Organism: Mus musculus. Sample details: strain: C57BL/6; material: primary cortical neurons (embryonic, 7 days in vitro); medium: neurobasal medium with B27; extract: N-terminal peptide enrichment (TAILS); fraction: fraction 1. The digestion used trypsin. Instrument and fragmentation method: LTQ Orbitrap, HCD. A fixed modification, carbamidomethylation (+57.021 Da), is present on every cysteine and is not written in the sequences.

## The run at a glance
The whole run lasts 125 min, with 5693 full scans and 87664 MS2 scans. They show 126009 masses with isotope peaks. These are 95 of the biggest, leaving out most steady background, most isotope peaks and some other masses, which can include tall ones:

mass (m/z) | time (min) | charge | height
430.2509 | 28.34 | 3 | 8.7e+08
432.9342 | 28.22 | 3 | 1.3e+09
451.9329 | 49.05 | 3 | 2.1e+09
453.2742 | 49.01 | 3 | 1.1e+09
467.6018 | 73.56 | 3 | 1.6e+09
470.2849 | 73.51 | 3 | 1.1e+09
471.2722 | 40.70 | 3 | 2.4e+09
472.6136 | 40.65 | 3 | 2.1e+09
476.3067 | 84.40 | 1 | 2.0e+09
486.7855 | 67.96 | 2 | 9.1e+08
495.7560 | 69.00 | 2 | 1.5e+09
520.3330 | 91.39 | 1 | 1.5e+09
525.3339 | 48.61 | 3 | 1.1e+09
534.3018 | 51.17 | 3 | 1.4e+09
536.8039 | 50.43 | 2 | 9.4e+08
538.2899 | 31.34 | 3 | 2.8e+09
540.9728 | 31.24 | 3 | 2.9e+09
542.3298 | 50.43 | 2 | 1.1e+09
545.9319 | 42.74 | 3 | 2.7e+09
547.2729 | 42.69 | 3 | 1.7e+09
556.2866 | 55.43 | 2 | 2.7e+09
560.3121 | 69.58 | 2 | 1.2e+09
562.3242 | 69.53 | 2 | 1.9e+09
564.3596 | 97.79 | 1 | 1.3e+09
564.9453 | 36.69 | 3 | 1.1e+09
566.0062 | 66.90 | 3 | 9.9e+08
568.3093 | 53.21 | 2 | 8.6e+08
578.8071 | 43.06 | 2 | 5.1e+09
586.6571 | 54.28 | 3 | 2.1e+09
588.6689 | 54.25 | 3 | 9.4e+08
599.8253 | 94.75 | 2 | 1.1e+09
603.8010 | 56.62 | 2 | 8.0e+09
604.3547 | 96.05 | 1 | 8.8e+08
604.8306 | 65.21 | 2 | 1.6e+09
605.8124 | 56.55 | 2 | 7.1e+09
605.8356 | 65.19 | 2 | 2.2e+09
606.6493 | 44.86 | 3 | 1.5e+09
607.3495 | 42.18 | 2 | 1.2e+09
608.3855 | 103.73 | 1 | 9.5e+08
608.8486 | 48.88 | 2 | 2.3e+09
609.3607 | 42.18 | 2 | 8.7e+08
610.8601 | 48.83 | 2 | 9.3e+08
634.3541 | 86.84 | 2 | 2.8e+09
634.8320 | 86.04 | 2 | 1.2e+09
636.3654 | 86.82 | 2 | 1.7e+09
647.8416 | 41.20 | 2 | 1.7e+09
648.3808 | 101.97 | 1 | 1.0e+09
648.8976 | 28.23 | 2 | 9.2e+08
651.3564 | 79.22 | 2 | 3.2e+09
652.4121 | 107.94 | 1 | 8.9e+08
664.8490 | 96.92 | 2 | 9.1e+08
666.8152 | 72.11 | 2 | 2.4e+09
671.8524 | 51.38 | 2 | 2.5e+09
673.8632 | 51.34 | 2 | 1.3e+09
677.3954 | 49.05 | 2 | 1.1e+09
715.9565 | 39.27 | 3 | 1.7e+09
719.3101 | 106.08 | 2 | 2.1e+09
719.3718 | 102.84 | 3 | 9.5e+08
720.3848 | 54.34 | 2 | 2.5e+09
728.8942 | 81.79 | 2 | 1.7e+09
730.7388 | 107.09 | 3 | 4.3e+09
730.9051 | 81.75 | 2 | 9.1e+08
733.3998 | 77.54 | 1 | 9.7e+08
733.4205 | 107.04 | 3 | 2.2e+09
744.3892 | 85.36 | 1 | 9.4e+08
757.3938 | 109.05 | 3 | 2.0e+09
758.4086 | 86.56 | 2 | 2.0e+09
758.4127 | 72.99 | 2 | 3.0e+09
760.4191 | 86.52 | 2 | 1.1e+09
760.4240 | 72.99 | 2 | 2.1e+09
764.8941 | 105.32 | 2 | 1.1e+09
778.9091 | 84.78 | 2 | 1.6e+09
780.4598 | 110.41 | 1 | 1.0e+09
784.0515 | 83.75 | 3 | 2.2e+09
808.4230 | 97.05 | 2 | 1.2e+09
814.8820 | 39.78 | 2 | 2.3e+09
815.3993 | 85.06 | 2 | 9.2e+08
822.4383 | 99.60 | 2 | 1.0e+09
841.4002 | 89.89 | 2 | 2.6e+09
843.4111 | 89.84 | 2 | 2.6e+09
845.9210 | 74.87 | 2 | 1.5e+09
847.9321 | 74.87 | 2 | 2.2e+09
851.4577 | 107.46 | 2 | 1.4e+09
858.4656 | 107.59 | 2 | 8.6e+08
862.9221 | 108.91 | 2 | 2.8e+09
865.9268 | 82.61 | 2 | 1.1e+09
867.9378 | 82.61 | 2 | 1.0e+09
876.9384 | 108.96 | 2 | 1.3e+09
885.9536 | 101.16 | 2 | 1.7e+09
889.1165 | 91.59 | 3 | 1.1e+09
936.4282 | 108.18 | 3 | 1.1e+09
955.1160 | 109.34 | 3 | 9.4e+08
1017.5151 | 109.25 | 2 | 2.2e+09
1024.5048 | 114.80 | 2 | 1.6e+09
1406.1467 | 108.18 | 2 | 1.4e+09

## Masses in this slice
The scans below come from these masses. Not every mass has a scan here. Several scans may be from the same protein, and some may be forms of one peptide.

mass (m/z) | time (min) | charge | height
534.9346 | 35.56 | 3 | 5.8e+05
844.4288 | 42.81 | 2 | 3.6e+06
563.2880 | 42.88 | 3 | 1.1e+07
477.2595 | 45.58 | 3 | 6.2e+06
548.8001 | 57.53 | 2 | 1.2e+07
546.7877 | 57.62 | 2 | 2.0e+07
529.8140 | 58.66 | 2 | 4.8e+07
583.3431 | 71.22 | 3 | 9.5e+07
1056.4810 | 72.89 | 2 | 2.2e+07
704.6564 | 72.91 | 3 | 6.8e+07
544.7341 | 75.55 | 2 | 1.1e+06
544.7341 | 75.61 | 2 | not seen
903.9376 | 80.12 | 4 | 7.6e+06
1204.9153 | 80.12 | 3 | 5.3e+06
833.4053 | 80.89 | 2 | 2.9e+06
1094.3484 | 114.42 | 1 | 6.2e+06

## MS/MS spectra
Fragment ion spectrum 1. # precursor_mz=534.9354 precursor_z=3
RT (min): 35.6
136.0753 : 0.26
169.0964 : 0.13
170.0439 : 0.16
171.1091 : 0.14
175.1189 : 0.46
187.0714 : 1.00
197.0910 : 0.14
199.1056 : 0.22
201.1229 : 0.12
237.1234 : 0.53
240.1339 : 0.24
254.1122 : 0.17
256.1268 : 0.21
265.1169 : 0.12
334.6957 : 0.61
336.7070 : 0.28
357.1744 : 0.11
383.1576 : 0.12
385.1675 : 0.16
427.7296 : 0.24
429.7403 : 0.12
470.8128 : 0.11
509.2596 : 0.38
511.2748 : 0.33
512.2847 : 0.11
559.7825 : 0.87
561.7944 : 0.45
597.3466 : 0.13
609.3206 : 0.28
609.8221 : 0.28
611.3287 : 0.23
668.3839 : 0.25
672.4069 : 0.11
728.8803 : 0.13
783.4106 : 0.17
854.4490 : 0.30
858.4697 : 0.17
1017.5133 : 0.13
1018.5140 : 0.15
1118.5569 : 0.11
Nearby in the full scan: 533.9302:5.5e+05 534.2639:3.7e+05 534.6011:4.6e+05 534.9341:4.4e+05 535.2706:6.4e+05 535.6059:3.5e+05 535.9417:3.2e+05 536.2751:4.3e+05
Marked peaks:
187.0714  internal GE
559.7825  y9^2+
334.6957  y5^2+
237.1234  internal TY-CO
175.1189  y1
509.2596  y8^2+
854.4490  y7
609.8221  y10^2+ isotope
609.3206  y10^2+
136.0753  imm(Y)
668.3839  y5
427.7296  y7^2+
783.4106  y6
1018.5140  y8 isotope
597.3466  y4
1017.5133  y8
201.1229  internal VT
265.1169  internal TY
1118.5569  y9
357.1744  internal AGEV
Likeliest peptide: QAGEVTYADAHK[Dimethyl]ER - fairly high
From: Serine/arginine-rich splicing factor 6 (Srsf6, Q3TWW8)

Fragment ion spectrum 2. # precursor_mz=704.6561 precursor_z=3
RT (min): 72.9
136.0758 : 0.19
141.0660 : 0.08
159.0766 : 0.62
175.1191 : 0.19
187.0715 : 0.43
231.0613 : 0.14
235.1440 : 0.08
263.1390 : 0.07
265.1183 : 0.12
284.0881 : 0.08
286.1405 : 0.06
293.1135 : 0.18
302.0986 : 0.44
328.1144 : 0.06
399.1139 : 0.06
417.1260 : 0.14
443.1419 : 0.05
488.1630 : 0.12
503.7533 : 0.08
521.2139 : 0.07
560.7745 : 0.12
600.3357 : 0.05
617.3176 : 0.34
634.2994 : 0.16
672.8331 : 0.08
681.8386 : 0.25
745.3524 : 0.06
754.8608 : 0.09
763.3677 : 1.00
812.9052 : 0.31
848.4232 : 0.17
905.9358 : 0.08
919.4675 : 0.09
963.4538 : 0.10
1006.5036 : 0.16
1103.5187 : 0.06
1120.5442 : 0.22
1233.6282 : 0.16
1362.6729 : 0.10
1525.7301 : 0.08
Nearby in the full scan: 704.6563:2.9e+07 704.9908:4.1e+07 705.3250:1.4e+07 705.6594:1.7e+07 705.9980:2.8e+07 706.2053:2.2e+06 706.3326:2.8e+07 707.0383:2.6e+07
Marked peaks:
763.3677  y12^2+
159.0766  a2
302.0986  b3
187.0715  b2
617.3176  y10^2+
812.9052  y13^2+
681.8386  y11^2+
1120.5442  y9
175.1191  y1
136.0758  imm(Y)
293.1135  internal YE
848.4232  y14^2+
1006.5036  y8
634.2994  y5
1233.6282  y10
231.0613  internal DD
417.1260  b4
560.7745  y9^2+
488.1630  b5
265.1183  internal YE-CO
963.4538  y16^2+
1362.6729  y11
754.8608  y12-NH3^2+
919.4675  y7
905.9358  y15^2+
672.8331  y11-H2O^2+
235.1440  internal VY-CO
1525.7301  y12
284.0881  b3-H2O
503.7533  y8^2+
521.2139  y4
263.1390  internal VY
399.1139  b4-H2O
286.1405  internal DAV
1103.5187  y9-NH3
Likeliest peptide: DADDAVYELNSK[Dimethyl]ELCGER - fairly high
From: Serine/arginine-rich splicing factor 6 (Srsf6, Q3TWW8)

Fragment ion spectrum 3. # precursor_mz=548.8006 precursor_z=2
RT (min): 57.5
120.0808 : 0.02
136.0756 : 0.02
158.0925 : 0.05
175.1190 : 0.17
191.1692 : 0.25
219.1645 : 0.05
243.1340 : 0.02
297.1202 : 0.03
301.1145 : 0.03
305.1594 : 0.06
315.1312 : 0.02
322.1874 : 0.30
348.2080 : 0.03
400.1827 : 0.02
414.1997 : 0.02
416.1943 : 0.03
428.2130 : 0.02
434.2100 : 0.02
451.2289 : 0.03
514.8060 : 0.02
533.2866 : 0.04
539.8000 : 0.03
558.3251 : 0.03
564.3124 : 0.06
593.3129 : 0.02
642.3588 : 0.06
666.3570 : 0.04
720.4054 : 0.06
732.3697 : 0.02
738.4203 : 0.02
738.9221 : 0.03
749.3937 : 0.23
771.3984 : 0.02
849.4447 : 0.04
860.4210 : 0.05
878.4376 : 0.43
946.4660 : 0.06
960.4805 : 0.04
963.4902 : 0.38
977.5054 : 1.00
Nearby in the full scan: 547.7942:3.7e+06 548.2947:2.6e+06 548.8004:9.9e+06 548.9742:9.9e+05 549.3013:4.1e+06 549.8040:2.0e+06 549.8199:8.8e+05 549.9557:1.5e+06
Marked peaks:
963.4902  y8
322.1874  y2
175.1190  y1
720.4054  y6
305.1594  y2-NH3
946.4660  y8-NH3
564.3124  y4
158.0925  y1-NH3
533.2866  b5
849.4447  y7
451.2289  y3
539.8000  precursor-H2O^2+
301.1145  internal NEG
400.1827  internal NEGV
120.0808  imm(F)
Likeliest peptide: [Dimethyl:2H(4)]-TNEGVIEFR - fairly high
From: Serine/arginine-rich splicing factor 6 (Srsf6, Q3TWW8)

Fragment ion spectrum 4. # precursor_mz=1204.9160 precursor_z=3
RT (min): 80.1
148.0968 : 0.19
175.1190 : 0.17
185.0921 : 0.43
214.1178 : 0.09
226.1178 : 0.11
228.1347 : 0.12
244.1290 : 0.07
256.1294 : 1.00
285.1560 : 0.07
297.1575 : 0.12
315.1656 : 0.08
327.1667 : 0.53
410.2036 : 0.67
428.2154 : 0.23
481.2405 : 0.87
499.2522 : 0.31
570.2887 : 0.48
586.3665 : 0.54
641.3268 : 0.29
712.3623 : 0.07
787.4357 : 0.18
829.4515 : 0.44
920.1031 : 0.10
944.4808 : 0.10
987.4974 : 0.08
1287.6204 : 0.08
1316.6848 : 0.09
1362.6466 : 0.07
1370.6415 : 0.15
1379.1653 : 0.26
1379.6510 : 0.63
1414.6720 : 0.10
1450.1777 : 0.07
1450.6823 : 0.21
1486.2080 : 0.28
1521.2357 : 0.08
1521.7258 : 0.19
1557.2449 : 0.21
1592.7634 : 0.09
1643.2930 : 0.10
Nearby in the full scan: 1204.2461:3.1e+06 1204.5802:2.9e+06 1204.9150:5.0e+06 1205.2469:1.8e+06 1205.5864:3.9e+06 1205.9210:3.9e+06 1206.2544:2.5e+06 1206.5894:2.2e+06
Marked peaks:
586.3665  y5
829.4515  y7
175.1190  y1
944.4808  y8
214.1178  b3
285.1560  b4
Likeliest peptide: AAAAATAAAAAAPSGGGGGGEEERLEEKSEDQDLQGLR at M+1 - low
From: Isoform B of Methyl-CpG-binding protein 2 (Mecp2, Q9Z2D6-2) (or a close relative), if the peptide is right

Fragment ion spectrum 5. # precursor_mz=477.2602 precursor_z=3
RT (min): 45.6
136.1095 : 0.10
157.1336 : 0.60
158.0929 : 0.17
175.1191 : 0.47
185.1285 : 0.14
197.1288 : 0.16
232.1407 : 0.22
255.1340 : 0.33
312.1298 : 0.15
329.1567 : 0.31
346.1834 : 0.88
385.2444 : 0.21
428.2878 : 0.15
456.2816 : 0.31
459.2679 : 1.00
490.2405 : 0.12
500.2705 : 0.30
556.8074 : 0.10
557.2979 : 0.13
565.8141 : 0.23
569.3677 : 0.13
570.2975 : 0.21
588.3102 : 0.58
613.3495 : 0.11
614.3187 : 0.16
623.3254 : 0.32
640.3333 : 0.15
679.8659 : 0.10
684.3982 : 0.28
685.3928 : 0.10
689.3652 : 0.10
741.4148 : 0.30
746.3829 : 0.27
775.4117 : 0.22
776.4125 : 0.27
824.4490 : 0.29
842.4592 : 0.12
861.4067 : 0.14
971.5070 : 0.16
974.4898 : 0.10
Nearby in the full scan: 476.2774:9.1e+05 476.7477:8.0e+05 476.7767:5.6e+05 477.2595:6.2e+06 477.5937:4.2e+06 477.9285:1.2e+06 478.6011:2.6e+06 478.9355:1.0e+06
Marked peaks:
459.2679  y4
346.1834  y3
157.1336  a2
588.3102  y5
175.1191  y1
623.3254  y11^2+
456.2816  b4
329.1567  y3-NH3
500.2705  internal DK[Dimethyl]LD
741.4148  b7
824.4490  b8-H2O
684.3982  b6
746.3829  y7
565.8141  y10^2+
232.1407  y2
570.2975  y5-H2O
385.2444  internal LDK[Dimethyl]
158.0929  y1-NH3
614.3187  y11-H2O^2+
971.5070  b9
428.2878  a4
861.4067  y8
185.1285  b2
569.3677  b5
557.2979  y10-NH3^2+
842.4592  b8
679.8659  y12^2+
556.8074  y10-H2O^2+
974.4898  y9
Likeliest peptide: ALDK[Dimethyl]LDGTEINGR - fairly high
From: Serine/arginine-rich splicing factor 6 (Srsf6, Q3TWW8)

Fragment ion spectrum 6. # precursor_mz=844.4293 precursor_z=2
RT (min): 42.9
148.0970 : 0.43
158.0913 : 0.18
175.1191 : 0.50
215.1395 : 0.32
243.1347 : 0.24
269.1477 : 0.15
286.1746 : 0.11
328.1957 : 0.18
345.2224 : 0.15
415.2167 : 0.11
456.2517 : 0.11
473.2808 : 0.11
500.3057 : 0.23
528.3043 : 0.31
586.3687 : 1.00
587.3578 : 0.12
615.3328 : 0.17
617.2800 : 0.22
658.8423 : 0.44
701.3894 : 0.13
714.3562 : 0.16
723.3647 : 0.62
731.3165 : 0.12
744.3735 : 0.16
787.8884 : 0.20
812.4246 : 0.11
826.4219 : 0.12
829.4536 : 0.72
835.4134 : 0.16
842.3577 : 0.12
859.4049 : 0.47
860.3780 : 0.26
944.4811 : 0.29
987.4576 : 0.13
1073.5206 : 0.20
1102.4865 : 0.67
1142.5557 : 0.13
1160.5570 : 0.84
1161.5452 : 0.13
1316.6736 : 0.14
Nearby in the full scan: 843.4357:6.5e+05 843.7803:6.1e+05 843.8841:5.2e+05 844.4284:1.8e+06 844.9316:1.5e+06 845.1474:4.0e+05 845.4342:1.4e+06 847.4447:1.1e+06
Marked peaks:
586.3687  y5
1160.5570  y10
829.4536  y7
1102.4865  b9
723.3647  y12^2+
175.1191  y1
859.4049  b7
658.8423  y11^2+
215.1395  a2
528.3043  b4
944.4811  y8
243.1347  b2
500.3057  a4
1073.5206  y9
787.8884  y13^2+
328.1957  y3-NH3
158.0913  y1-NH3
615.3328  b5
714.3562  y12-H2O^2+
835.4134  precursor-H2O^2+
744.3735  b6
345.2224  y3
1316.6736  y11
987.4576  b8
1142.5557  y10-H2O
701.3894  y6
286.1746  internal EK[Dimethyl]
473.2808  y4
415.2167  internal EEK[Dimethyl]
456.2517  y4-NH3
812.4246  y7-NH3
Likeliest peptide: LEEK[Dimethyl]SEDQDLQGLR - fairly high
From: Isoform B of Methyl-CpG-binding protein 2 (Mecp2, Q9Z2D6-2) (or a close relative)

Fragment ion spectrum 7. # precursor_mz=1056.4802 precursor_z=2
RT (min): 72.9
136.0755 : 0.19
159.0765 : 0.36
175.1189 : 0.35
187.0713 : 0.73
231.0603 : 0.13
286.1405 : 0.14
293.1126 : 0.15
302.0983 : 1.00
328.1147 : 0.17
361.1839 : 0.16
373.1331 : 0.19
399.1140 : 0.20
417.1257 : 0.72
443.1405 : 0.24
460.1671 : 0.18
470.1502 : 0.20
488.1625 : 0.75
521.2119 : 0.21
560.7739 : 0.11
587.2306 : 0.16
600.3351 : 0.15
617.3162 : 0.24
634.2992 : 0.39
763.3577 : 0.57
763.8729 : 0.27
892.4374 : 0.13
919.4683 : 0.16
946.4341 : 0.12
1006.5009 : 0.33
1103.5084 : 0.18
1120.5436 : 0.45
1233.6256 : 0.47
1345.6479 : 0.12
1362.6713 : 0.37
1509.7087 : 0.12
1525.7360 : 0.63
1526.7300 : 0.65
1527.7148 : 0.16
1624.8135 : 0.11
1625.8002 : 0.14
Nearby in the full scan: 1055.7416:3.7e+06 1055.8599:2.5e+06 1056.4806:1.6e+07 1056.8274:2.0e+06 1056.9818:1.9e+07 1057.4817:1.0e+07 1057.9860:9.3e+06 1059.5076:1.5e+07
Same neutral mass as scan 2, at another charge and at about the same time. The peaks in common include that scan's y7, y8, y9, y9^2+, y10, y10^2+, y11 and y12.
Marked peaks:
302.0983  b3
488.1625  b5
187.0713  b2
417.1257  b4
1526.7300  y12 isotope
1525.7360  y12
1233.6256  y10
1120.5436  y9
634.2992  y5
1362.6713  y11
159.0765  a2
175.1189  y1
1006.5009  y8
617.3162  y10^2+
521.2119  y4
399.1140  b4-H2O
470.1502  b5-H2O
373.1331  internal ADDA
136.0755  imm(Y)
460.1671  a5
1103.5084  y9-NH3
361.1839  y3
587.2306  b6
919.4683  y7
293.1126  internal YE
286.1405  internal DAV
231.0603  internal DD
1345.6479  y11-NH3
1624.8135  y13
560.7739  y9^2+
Likeliest peptide: DADDAVYELNSK[Dimethyl]ELCGER - fairly high
From: Serine/arginine-rich splicing factor 6 (Srsf6, Q3TWW8)

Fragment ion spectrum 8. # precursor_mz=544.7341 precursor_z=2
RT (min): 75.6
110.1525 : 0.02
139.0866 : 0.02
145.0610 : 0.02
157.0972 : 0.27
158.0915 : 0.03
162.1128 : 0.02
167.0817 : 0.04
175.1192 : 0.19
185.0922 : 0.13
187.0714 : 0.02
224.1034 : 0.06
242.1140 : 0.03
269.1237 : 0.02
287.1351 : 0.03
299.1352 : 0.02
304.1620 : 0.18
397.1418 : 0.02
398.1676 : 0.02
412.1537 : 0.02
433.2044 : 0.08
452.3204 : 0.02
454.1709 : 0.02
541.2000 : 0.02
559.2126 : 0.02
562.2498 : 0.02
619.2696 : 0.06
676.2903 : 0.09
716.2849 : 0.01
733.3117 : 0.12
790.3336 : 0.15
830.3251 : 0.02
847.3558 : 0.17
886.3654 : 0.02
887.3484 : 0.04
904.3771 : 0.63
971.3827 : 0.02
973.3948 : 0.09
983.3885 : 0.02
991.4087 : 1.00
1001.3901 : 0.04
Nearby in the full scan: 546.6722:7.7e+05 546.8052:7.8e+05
Marked peaks:
991.4087  y11
904.3771  y10
157.0972  a2
175.1192  y1
304.1620  y2
847.3558  y9
790.3336  y8
185.0922  b2
733.3117  y7
676.2903  y6
973.3948  y11-H2O
433.2044  y3
224.1034  b3-H2O
619.2696  y5
167.0817  b2-H2O
887.3484  y10-NH3
158.0915  y1-NH3
242.1140  b3
287.1351  y2-NH3
145.0610  internal SG
562.2498  y4
187.0714  internal GE
299.1352  b4
886.3654  y10-H2O
830.3251  y9-NH3
716.2849  y7-NH3
Likeliest peptide: PSGGGGGGEEER - high
From: Isoform B of Methyl-CpG-binding protein 2 (Mecp2, Q9Z2D6-2) (or a close relative)

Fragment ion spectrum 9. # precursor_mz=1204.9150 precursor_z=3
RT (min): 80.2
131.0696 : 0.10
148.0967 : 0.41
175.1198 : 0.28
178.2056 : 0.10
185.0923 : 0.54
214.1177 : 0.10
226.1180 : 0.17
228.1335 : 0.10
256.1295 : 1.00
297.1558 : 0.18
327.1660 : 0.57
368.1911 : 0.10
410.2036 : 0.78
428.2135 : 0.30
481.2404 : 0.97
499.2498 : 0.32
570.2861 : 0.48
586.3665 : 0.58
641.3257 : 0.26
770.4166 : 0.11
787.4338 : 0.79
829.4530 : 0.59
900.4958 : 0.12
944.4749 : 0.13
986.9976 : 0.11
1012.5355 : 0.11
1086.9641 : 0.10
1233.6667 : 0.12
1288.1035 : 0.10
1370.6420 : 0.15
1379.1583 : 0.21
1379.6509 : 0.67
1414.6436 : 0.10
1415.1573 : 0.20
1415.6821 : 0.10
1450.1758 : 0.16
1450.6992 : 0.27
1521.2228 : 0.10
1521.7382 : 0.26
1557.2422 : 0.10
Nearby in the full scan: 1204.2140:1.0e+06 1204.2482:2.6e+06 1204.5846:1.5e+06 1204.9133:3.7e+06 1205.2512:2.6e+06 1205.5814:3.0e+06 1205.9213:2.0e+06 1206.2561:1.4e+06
Marked peaks:
829.4530  y7
586.3665  y5
175.1198  y1
944.4749  y8
214.1177  b3
Likeliest peptide: AAAAATAAAAAAPSGGGGGGEEERLEEKSEDQDLQGLR at M+1 - low
From: Isoform B of Methyl-CpG-binding protein 2 (Mecp2, Q9Z2D6-2) (or a close relative), if the peptide is right

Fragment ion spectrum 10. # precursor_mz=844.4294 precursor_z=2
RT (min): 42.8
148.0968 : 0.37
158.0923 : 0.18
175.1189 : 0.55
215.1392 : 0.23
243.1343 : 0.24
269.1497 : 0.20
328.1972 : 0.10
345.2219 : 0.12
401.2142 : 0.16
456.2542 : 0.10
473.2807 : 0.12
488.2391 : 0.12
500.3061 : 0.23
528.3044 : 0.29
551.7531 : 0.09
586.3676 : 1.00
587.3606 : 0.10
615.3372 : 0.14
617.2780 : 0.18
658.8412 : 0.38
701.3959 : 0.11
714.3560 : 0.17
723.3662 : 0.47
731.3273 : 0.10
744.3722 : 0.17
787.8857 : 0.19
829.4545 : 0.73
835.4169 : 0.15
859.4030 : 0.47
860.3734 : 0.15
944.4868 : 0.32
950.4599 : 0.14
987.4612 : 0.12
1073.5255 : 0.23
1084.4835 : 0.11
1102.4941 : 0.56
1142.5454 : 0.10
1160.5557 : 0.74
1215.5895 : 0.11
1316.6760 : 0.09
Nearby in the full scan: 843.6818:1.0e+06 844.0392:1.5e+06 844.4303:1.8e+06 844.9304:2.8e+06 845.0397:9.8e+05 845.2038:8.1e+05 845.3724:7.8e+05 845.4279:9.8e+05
Same precursor as scan 6 and at about the same time. The peaks in common include that scan's y7, y8, y9, y10, y11, y11^2+, y12^2+ and y13^2+.
Marked peaks:
586.3676  y5
1160.5557  y10
829.4545  y7
1102.4941  b9
175.1189  y1
723.3662  y12^2+
859.4030  b7
658.8412  y11^2+
944.4868  y8
528.3044  b4
243.1343  b2
1073.5255  y9
500.3061  a4
215.1392  a2
787.8857  y13^2+
158.0923  y1-NH3
714.3560  y12-H2O^2+
744.3722  b6
835.4169  precursor-H2O^2+
615.3372  b5
345.2219  y3
473.2807  y4
488.2391  internal K[Dimethyl]SED
987.4612  b8
701.3959  y6
1084.4835  b9-H2O
1215.5895  b10
328.1972  y3-NH3
456.2542  y4-NH3
1142.5454  y10-H2O
1316.6760  y11
551.7531  b9^2+
Likeliest peptide: LEEK[Dimethyl]SEDQDLQGLR - fairly high
From: Isoform B of Methyl-CpG-binding protein 2 (Mecp2, Q9Z2D6-2) (or a close relative)

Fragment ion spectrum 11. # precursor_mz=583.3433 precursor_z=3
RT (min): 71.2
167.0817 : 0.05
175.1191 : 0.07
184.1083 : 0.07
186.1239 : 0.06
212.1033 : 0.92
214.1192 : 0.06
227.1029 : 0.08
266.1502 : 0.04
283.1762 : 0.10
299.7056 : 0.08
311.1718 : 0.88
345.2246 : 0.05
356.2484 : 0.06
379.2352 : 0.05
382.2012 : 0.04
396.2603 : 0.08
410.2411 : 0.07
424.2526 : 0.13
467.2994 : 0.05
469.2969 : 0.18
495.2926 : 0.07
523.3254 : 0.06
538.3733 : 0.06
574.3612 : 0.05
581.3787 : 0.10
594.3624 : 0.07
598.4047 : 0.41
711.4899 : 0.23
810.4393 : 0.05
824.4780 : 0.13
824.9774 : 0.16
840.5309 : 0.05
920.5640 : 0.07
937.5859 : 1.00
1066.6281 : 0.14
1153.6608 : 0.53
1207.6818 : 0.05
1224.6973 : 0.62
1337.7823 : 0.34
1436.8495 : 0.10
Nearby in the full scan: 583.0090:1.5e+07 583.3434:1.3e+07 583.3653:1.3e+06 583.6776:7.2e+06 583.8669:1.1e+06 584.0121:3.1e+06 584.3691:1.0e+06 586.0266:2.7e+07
Marked peaks: nothing assigned
Likeliest peptide: no reliable match

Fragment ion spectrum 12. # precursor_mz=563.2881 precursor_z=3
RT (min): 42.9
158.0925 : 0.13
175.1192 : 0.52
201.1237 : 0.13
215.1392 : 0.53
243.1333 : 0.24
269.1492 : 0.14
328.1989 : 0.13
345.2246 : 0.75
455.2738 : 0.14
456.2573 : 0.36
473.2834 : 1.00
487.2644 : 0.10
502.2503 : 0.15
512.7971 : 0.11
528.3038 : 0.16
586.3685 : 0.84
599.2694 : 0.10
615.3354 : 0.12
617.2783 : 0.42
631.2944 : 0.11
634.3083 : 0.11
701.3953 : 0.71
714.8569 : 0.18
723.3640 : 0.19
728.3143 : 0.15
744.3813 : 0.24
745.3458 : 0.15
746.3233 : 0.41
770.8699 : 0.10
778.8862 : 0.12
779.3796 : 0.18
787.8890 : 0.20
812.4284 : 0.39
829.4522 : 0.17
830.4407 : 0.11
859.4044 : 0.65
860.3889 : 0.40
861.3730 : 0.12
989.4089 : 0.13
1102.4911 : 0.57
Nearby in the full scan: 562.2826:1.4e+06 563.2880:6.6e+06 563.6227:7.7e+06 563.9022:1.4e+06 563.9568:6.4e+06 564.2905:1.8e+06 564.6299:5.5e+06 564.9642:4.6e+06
The same neutral mass as scan 6, at another charge and at about the same time. The peaks in common include that scan's y1, y3, y4, y5, y6, y7, y12^2+ and y13^2+.
Marked peaks:
473.2834  y4
586.3685  y5
345.2246  y3
701.3953  y6
859.4044  b7
1102.4911  b9
215.1392  a2
175.1192  y1
812.4284  y7-NH3
456.2573  y4-NH3
744.3813  b6
243.1333  b2
787.8890  y13^2+
723.3640  y12^2+
779.3796  y13-NH3^2+
714.8569  y12-NH3^2+
829.4522  y7
528.3038  b4
502.2503  internal EEK[Dimethyl]S
455.2738  y4-H2O
158.0925  y1-NH3
328.1989  y3-NH3
615.3354  b5
778.8862  y13-H2O^2+
Likeliest peptide: LEEK[Dimethyl]SEDQDLQGLR - fairly high
From: Isoform B of Methyl-CpG-binding protein 2 (Mecp2, Q9Z2D6-2) (or a close relative)

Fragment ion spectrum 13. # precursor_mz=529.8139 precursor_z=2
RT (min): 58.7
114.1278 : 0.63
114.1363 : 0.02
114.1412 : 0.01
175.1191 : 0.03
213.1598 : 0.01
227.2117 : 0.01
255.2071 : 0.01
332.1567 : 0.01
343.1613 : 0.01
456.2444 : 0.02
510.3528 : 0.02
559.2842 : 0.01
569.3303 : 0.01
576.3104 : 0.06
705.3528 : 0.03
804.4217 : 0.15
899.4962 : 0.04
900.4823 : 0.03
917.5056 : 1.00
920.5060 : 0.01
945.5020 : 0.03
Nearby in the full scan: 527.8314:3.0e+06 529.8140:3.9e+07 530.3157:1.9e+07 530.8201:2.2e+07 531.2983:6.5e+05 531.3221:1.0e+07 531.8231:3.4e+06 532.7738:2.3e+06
Marked peaks:
917.5056  y8
114.1278  a1
804.4217  y7
576.3104  y5
899.4962  y8-H2O
175.1191  y1
705.3528  y6
900.4823  y8-NH3
456.2444  internal IVEN
559.2842  y5-NH3
255.2071  b2
332.1567  y3-NH3
227.2117  a2
213.1598  internal IV
343.1613  internal VEN
Likeliest peptide: [Dimethyl]-LIVENLSSR - fairly high
From: Serine/arginine-rich splicing factor 6 (Srsf6, Q3TWW8) (or a close relative)

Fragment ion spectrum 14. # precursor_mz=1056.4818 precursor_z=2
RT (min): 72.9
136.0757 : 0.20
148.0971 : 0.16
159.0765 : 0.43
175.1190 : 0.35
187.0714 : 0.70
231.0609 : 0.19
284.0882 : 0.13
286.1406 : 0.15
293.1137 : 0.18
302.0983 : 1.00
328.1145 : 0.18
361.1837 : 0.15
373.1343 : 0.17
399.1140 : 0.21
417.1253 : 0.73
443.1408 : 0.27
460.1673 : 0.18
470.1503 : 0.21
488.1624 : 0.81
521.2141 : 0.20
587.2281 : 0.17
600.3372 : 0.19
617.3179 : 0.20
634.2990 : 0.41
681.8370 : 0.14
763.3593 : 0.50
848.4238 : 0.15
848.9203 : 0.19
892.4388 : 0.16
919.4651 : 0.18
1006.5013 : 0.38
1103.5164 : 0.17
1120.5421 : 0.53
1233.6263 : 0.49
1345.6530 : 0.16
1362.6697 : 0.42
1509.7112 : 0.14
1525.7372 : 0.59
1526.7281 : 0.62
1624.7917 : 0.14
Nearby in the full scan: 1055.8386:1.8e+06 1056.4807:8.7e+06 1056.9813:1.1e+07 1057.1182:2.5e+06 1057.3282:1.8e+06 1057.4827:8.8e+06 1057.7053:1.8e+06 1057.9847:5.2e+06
The same neutral mass as scan 2, in a different charge state and at about the same time. The peaks in common include that scan's y8, y9, y10, y10^2+, y11, y11^2+, y12 and y14^2+.
Marked peaks:
302.0983  b3
488.1624  b5
417.1253  b4
187.0714  b2
1526.7281  y12 isotope
1525.7372  y12
1120.5421  y9
1233.6263  y10
159.0765  a2
1362.6697  y11
634.2990  y5
1006.5013  y8
175.1190  y1
399.1140  b4-H2O
470.1503  b5-H2O
136.0757  imm(Y)
521.2141  y4
617.3179  y10^2+
231.0609  internal DD
848.9203  y14^2+ isotope
293.1137  internal YE
919.4651  y7
460.1673  a5
373.1343  internal ADDA
1103.5164  y9-NH3
587.2281  b6
1345.6530  y11-NH3
848.4238  y14^2+
286.1406  internal DAV
361.1837  y3
681.8370  y11^2+
1624.7917  y13
284.0882  b3-H2O
Likeliest peptide: DADDAVYELNSK[Dimethyl]ELCGER - fairly high
From: Serine/arginine-rich splicing factor 6 (Srsf6, Q3TWW8)

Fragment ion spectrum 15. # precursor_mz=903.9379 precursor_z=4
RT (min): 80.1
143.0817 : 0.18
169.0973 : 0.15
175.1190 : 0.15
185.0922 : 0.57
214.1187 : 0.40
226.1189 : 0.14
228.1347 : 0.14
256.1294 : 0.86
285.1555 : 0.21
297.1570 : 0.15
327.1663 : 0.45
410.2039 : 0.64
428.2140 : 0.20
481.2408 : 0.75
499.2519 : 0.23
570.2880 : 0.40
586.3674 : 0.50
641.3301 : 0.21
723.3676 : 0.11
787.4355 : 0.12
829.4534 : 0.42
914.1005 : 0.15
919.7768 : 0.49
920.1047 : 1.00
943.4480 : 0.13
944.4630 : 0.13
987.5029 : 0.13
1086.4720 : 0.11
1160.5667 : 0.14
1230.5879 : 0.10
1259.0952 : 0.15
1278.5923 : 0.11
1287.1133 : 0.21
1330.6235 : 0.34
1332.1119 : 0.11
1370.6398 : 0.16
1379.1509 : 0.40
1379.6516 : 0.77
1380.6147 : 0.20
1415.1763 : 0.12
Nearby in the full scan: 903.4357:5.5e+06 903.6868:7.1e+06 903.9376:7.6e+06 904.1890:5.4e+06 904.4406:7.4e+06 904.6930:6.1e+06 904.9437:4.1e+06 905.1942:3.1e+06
Marked peaks:
586.3674  y5
829.4534  y7
214.1187  b3
285.1555  b4
143.0817  b2
175.1190  y1
Likeliest peptide: AAAAATAAAAAAPSGGGGGGEEERLEEKSEDQDLQGLR at M+1 - low
From: Isoform B of Methyl-CpG-binding protein 2 (Mecp2, Q9Z2D6-2) (or a close relative), if the peptide is right

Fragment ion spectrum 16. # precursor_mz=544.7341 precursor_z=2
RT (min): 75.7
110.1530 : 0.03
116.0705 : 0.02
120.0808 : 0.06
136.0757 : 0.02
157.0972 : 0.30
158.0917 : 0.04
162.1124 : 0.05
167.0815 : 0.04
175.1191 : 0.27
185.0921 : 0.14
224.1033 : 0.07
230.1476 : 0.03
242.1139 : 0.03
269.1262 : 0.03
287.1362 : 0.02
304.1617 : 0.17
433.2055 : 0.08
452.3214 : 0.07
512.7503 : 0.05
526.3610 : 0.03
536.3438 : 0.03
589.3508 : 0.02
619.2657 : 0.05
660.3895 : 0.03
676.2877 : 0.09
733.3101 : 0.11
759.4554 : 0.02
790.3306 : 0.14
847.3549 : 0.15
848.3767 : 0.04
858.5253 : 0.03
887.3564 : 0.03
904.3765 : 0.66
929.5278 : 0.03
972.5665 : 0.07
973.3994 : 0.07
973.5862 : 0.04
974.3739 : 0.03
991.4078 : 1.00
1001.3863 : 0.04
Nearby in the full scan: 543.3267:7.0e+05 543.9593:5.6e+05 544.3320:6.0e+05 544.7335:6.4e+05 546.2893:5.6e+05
Same precursor as scan 8 and at about the same time. Recurring here: scan 8's y3, y5, y6, y7, y8, y9, y10 and y11.
Marked peaks:
991.4078  y11
904.3765  y10
157.0972  a2
175.1191  y1
304.1617  y2
847.3549  y9
790.3306  y8
185.0921  b2
733.3101  y7
676.2877  y6
433.2055  y3
973.3994  y11-H2O
224.1033  b3-H2O
619.2657  y5
158.0917  y1-NH3
167.0815  b2-H2O
887.3564  y10-NH3
974.3739  y11-NH3
242.1139  b3
287.1362  y2-NH3
Likeliest peptide: PSGGGGGGEEER - high
From: Isoform B of Methyl-CpG-binding protein 2 (Mecp2, Q9Z2D6-2) (or a close relative)

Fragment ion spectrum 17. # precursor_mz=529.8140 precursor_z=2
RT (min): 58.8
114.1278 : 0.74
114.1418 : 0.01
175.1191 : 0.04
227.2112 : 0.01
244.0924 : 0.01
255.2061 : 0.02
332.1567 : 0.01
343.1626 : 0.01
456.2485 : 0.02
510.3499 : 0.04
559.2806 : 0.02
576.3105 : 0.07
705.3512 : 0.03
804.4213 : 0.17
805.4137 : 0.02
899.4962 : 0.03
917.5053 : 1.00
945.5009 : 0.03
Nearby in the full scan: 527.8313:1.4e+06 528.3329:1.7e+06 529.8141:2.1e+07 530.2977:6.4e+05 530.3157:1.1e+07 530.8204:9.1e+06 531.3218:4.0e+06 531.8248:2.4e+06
Same precursor as scan 13 and at about the same time. Recurring here: scan 13's b2, y1, y5, y6, y7 and y8.
Marked peaks:
917.5053  y8
114.1278  a1
804.4213  y7
576.3105  y5
175.1191  y1
705.3512  y6
899.4962  y8-H2O
456.2485  internal IVEN
255.2061  b2
559.2806  y5-NH3
227.2112  a2
244.0924  internal EN
332.1567  y3-NH3
343.1626  internal VEN
Likeliest peptide: [Dimethyl]-LIVENLSSR - fairly high
From: Serine/arginine-rich splicing factor 6 (Srsf6, Q3TWW8) (or a close relative)

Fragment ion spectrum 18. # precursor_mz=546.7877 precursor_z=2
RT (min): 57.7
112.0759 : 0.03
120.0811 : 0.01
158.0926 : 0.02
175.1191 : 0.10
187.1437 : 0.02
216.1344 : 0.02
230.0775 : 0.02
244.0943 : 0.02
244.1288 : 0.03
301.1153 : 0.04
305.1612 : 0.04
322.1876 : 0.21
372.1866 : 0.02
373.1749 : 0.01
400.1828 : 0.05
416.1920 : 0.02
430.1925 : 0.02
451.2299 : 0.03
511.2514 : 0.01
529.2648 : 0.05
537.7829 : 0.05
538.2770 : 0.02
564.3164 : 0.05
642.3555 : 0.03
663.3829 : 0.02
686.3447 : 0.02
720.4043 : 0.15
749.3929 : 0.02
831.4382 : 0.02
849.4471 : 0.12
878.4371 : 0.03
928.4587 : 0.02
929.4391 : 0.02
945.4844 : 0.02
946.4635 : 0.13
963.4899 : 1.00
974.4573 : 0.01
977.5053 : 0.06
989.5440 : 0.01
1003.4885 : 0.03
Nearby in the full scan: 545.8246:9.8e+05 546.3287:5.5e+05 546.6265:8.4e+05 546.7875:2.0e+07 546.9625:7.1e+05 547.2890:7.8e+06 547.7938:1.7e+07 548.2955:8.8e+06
Relative to scan 3, this peptide measures about 4.03 Da lighter. Shared peaks include scan 3's y1, y2, y3, y4, y6, y7 and y8. Moved by the same mass: scan 3's b5 to 529.2648.
Marked peaks:
963.4899  y8
322.1876  y2
720.4043  y6
946.4635  y8-NH3
849.4471  y7
175.1191  y1
400.1828  internal NEGV
537.7829  precursor-H2O^2+
564.3164  y4
529.2648  b5
305.1612  y2-NH3
301.1153  internal NEG
244.1288  b2
451.2299  y3
158.0926  y1-NH3
430.1925  b4
244.0943  internal NE
216.1344  a2
663.3829  y5
945.4844  y8-H2O
538.2770  precursor-NH3^2+
831.4382  y7-H2O
511.2514  b5-H2O
120.0811  imm(F)
373.1749  b3
Likeliest peptide: [Dimethyl]-TNEGVIEFR - fairly high
From: Serine/arginine-rich splicing factor 6 (Srsf6, Q3TWW8)

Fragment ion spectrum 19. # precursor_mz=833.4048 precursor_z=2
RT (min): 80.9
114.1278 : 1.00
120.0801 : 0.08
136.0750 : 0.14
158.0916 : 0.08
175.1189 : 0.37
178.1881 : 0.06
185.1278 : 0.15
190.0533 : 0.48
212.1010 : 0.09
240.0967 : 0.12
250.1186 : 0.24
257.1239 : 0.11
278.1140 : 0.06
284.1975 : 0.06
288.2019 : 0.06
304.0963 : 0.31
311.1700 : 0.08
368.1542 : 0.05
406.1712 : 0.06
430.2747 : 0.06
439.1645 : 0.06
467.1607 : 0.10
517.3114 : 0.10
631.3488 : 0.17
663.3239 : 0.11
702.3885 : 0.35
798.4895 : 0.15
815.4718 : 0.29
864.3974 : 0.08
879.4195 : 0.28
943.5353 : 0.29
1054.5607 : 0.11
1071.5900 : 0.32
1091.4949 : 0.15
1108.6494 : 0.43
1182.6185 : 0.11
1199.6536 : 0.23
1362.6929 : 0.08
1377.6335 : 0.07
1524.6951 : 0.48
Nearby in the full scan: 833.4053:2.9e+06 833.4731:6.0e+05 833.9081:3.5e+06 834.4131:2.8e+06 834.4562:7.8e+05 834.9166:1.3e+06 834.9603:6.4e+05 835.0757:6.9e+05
Marked peaks:
190.0533  b1
175.1189  y1
702.3885  y7
1071.5900  y10
304.0963  b2
943.5353  y9
815.4718  y8
250.1186  internal NY-CO
1199.6536  y11
631.3488  y6
185.1278  internal LA
136.0750  imm(Y)
240.0967  b2-CH4SO
1182.6185  y11-NH3
257.1239  internal QQ
1054.5607  y10-NH3
467.1607  b3
517.3114  y5
1362.6929  y12
158.0916  y1-NH3
406.1712  internal NYQ
288.2019  y2
439.1645  a3
278.1140  internal NY
430.2747  y4
Likeliest peptide: [Acetyl]-M[Oxidation]NYQQQLANSAAIR - high
From: Arf-GAP with GTPase, ANK repeat and PH domain-containing protein 1 (Agap1, Q8BXK8)

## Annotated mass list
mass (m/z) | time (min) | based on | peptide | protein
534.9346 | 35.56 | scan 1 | QAGEVTYADAHK[Dimethyl]ER | Srsf6
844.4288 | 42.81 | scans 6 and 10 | LEEK[Dimethyl]SEDQDLQGLR | Mecp2 (or a close relative)
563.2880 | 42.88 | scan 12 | LEEK[Dimethyl]SEDQDLQGLR | Mecp2 (or a close relative)
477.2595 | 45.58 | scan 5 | ALDK[Dimethyl]LDGTEINGR | Srsf6
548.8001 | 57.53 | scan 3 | [Dimethyl:2H(4)]-TNEGVIEFR | Srsf6
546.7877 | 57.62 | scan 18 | [Dimethyl]-TNEGVIEFR | Srsf6
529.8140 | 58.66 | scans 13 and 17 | [Dimethyl]-LIVENLSSR | Srsf6 (or a close relative)
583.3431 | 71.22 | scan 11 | no label | -
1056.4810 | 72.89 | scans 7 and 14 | DADDAVYELNSK[Dimethyl]ELCGER | Srsf6
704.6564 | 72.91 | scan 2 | DADDAVYELNSK[Dimethyl]ELCGER | Srsf6
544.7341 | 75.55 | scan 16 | PSGGGGGGEEER | Mecp2 (or a close relative)
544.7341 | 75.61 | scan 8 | PSGGGGGGEEER | Mecp2 (or a close relative)
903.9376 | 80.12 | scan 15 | AAAAATAAAAAAPSGGGGGGEEERLEEKSEDQDLQGLR at M+1 (uncertain) | Mecp2 (or a close relative), if the peptide is right
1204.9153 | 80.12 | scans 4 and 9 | AAAAATAAAAAAPSGGGGGGEEERLEEKSEDQDLQGLR at M+1 (uncertain) | Mecp2 (or a close relative), if the peptide is right
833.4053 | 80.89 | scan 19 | [Acetyl]-M[Oxidation]NYQQQLANSAAIR | Agap1
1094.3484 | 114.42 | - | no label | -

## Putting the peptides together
- Scans 1, 2, 3, 5, 7, 13, 14, 17 and 18: 5 peptides of Serine/arginine-rich splicing factor 6 (Srsf6, Q3TWW8). These scans cover residues 47-64, 112-120, 132-154 and 162-174 of its 339 residues. 1 of the peptides could also come from a close relative.
- Scans 6, 8, 10, 12 and 16: 2 peptides of Isoform B of Methyl-CpG-binding protein 2 (Mecp2, Q9Z2D6-2). These scans cover residues 14-39 of its 501 residues. Each could also come from a close relative. Scans 4, 9 and 15 may belong here too.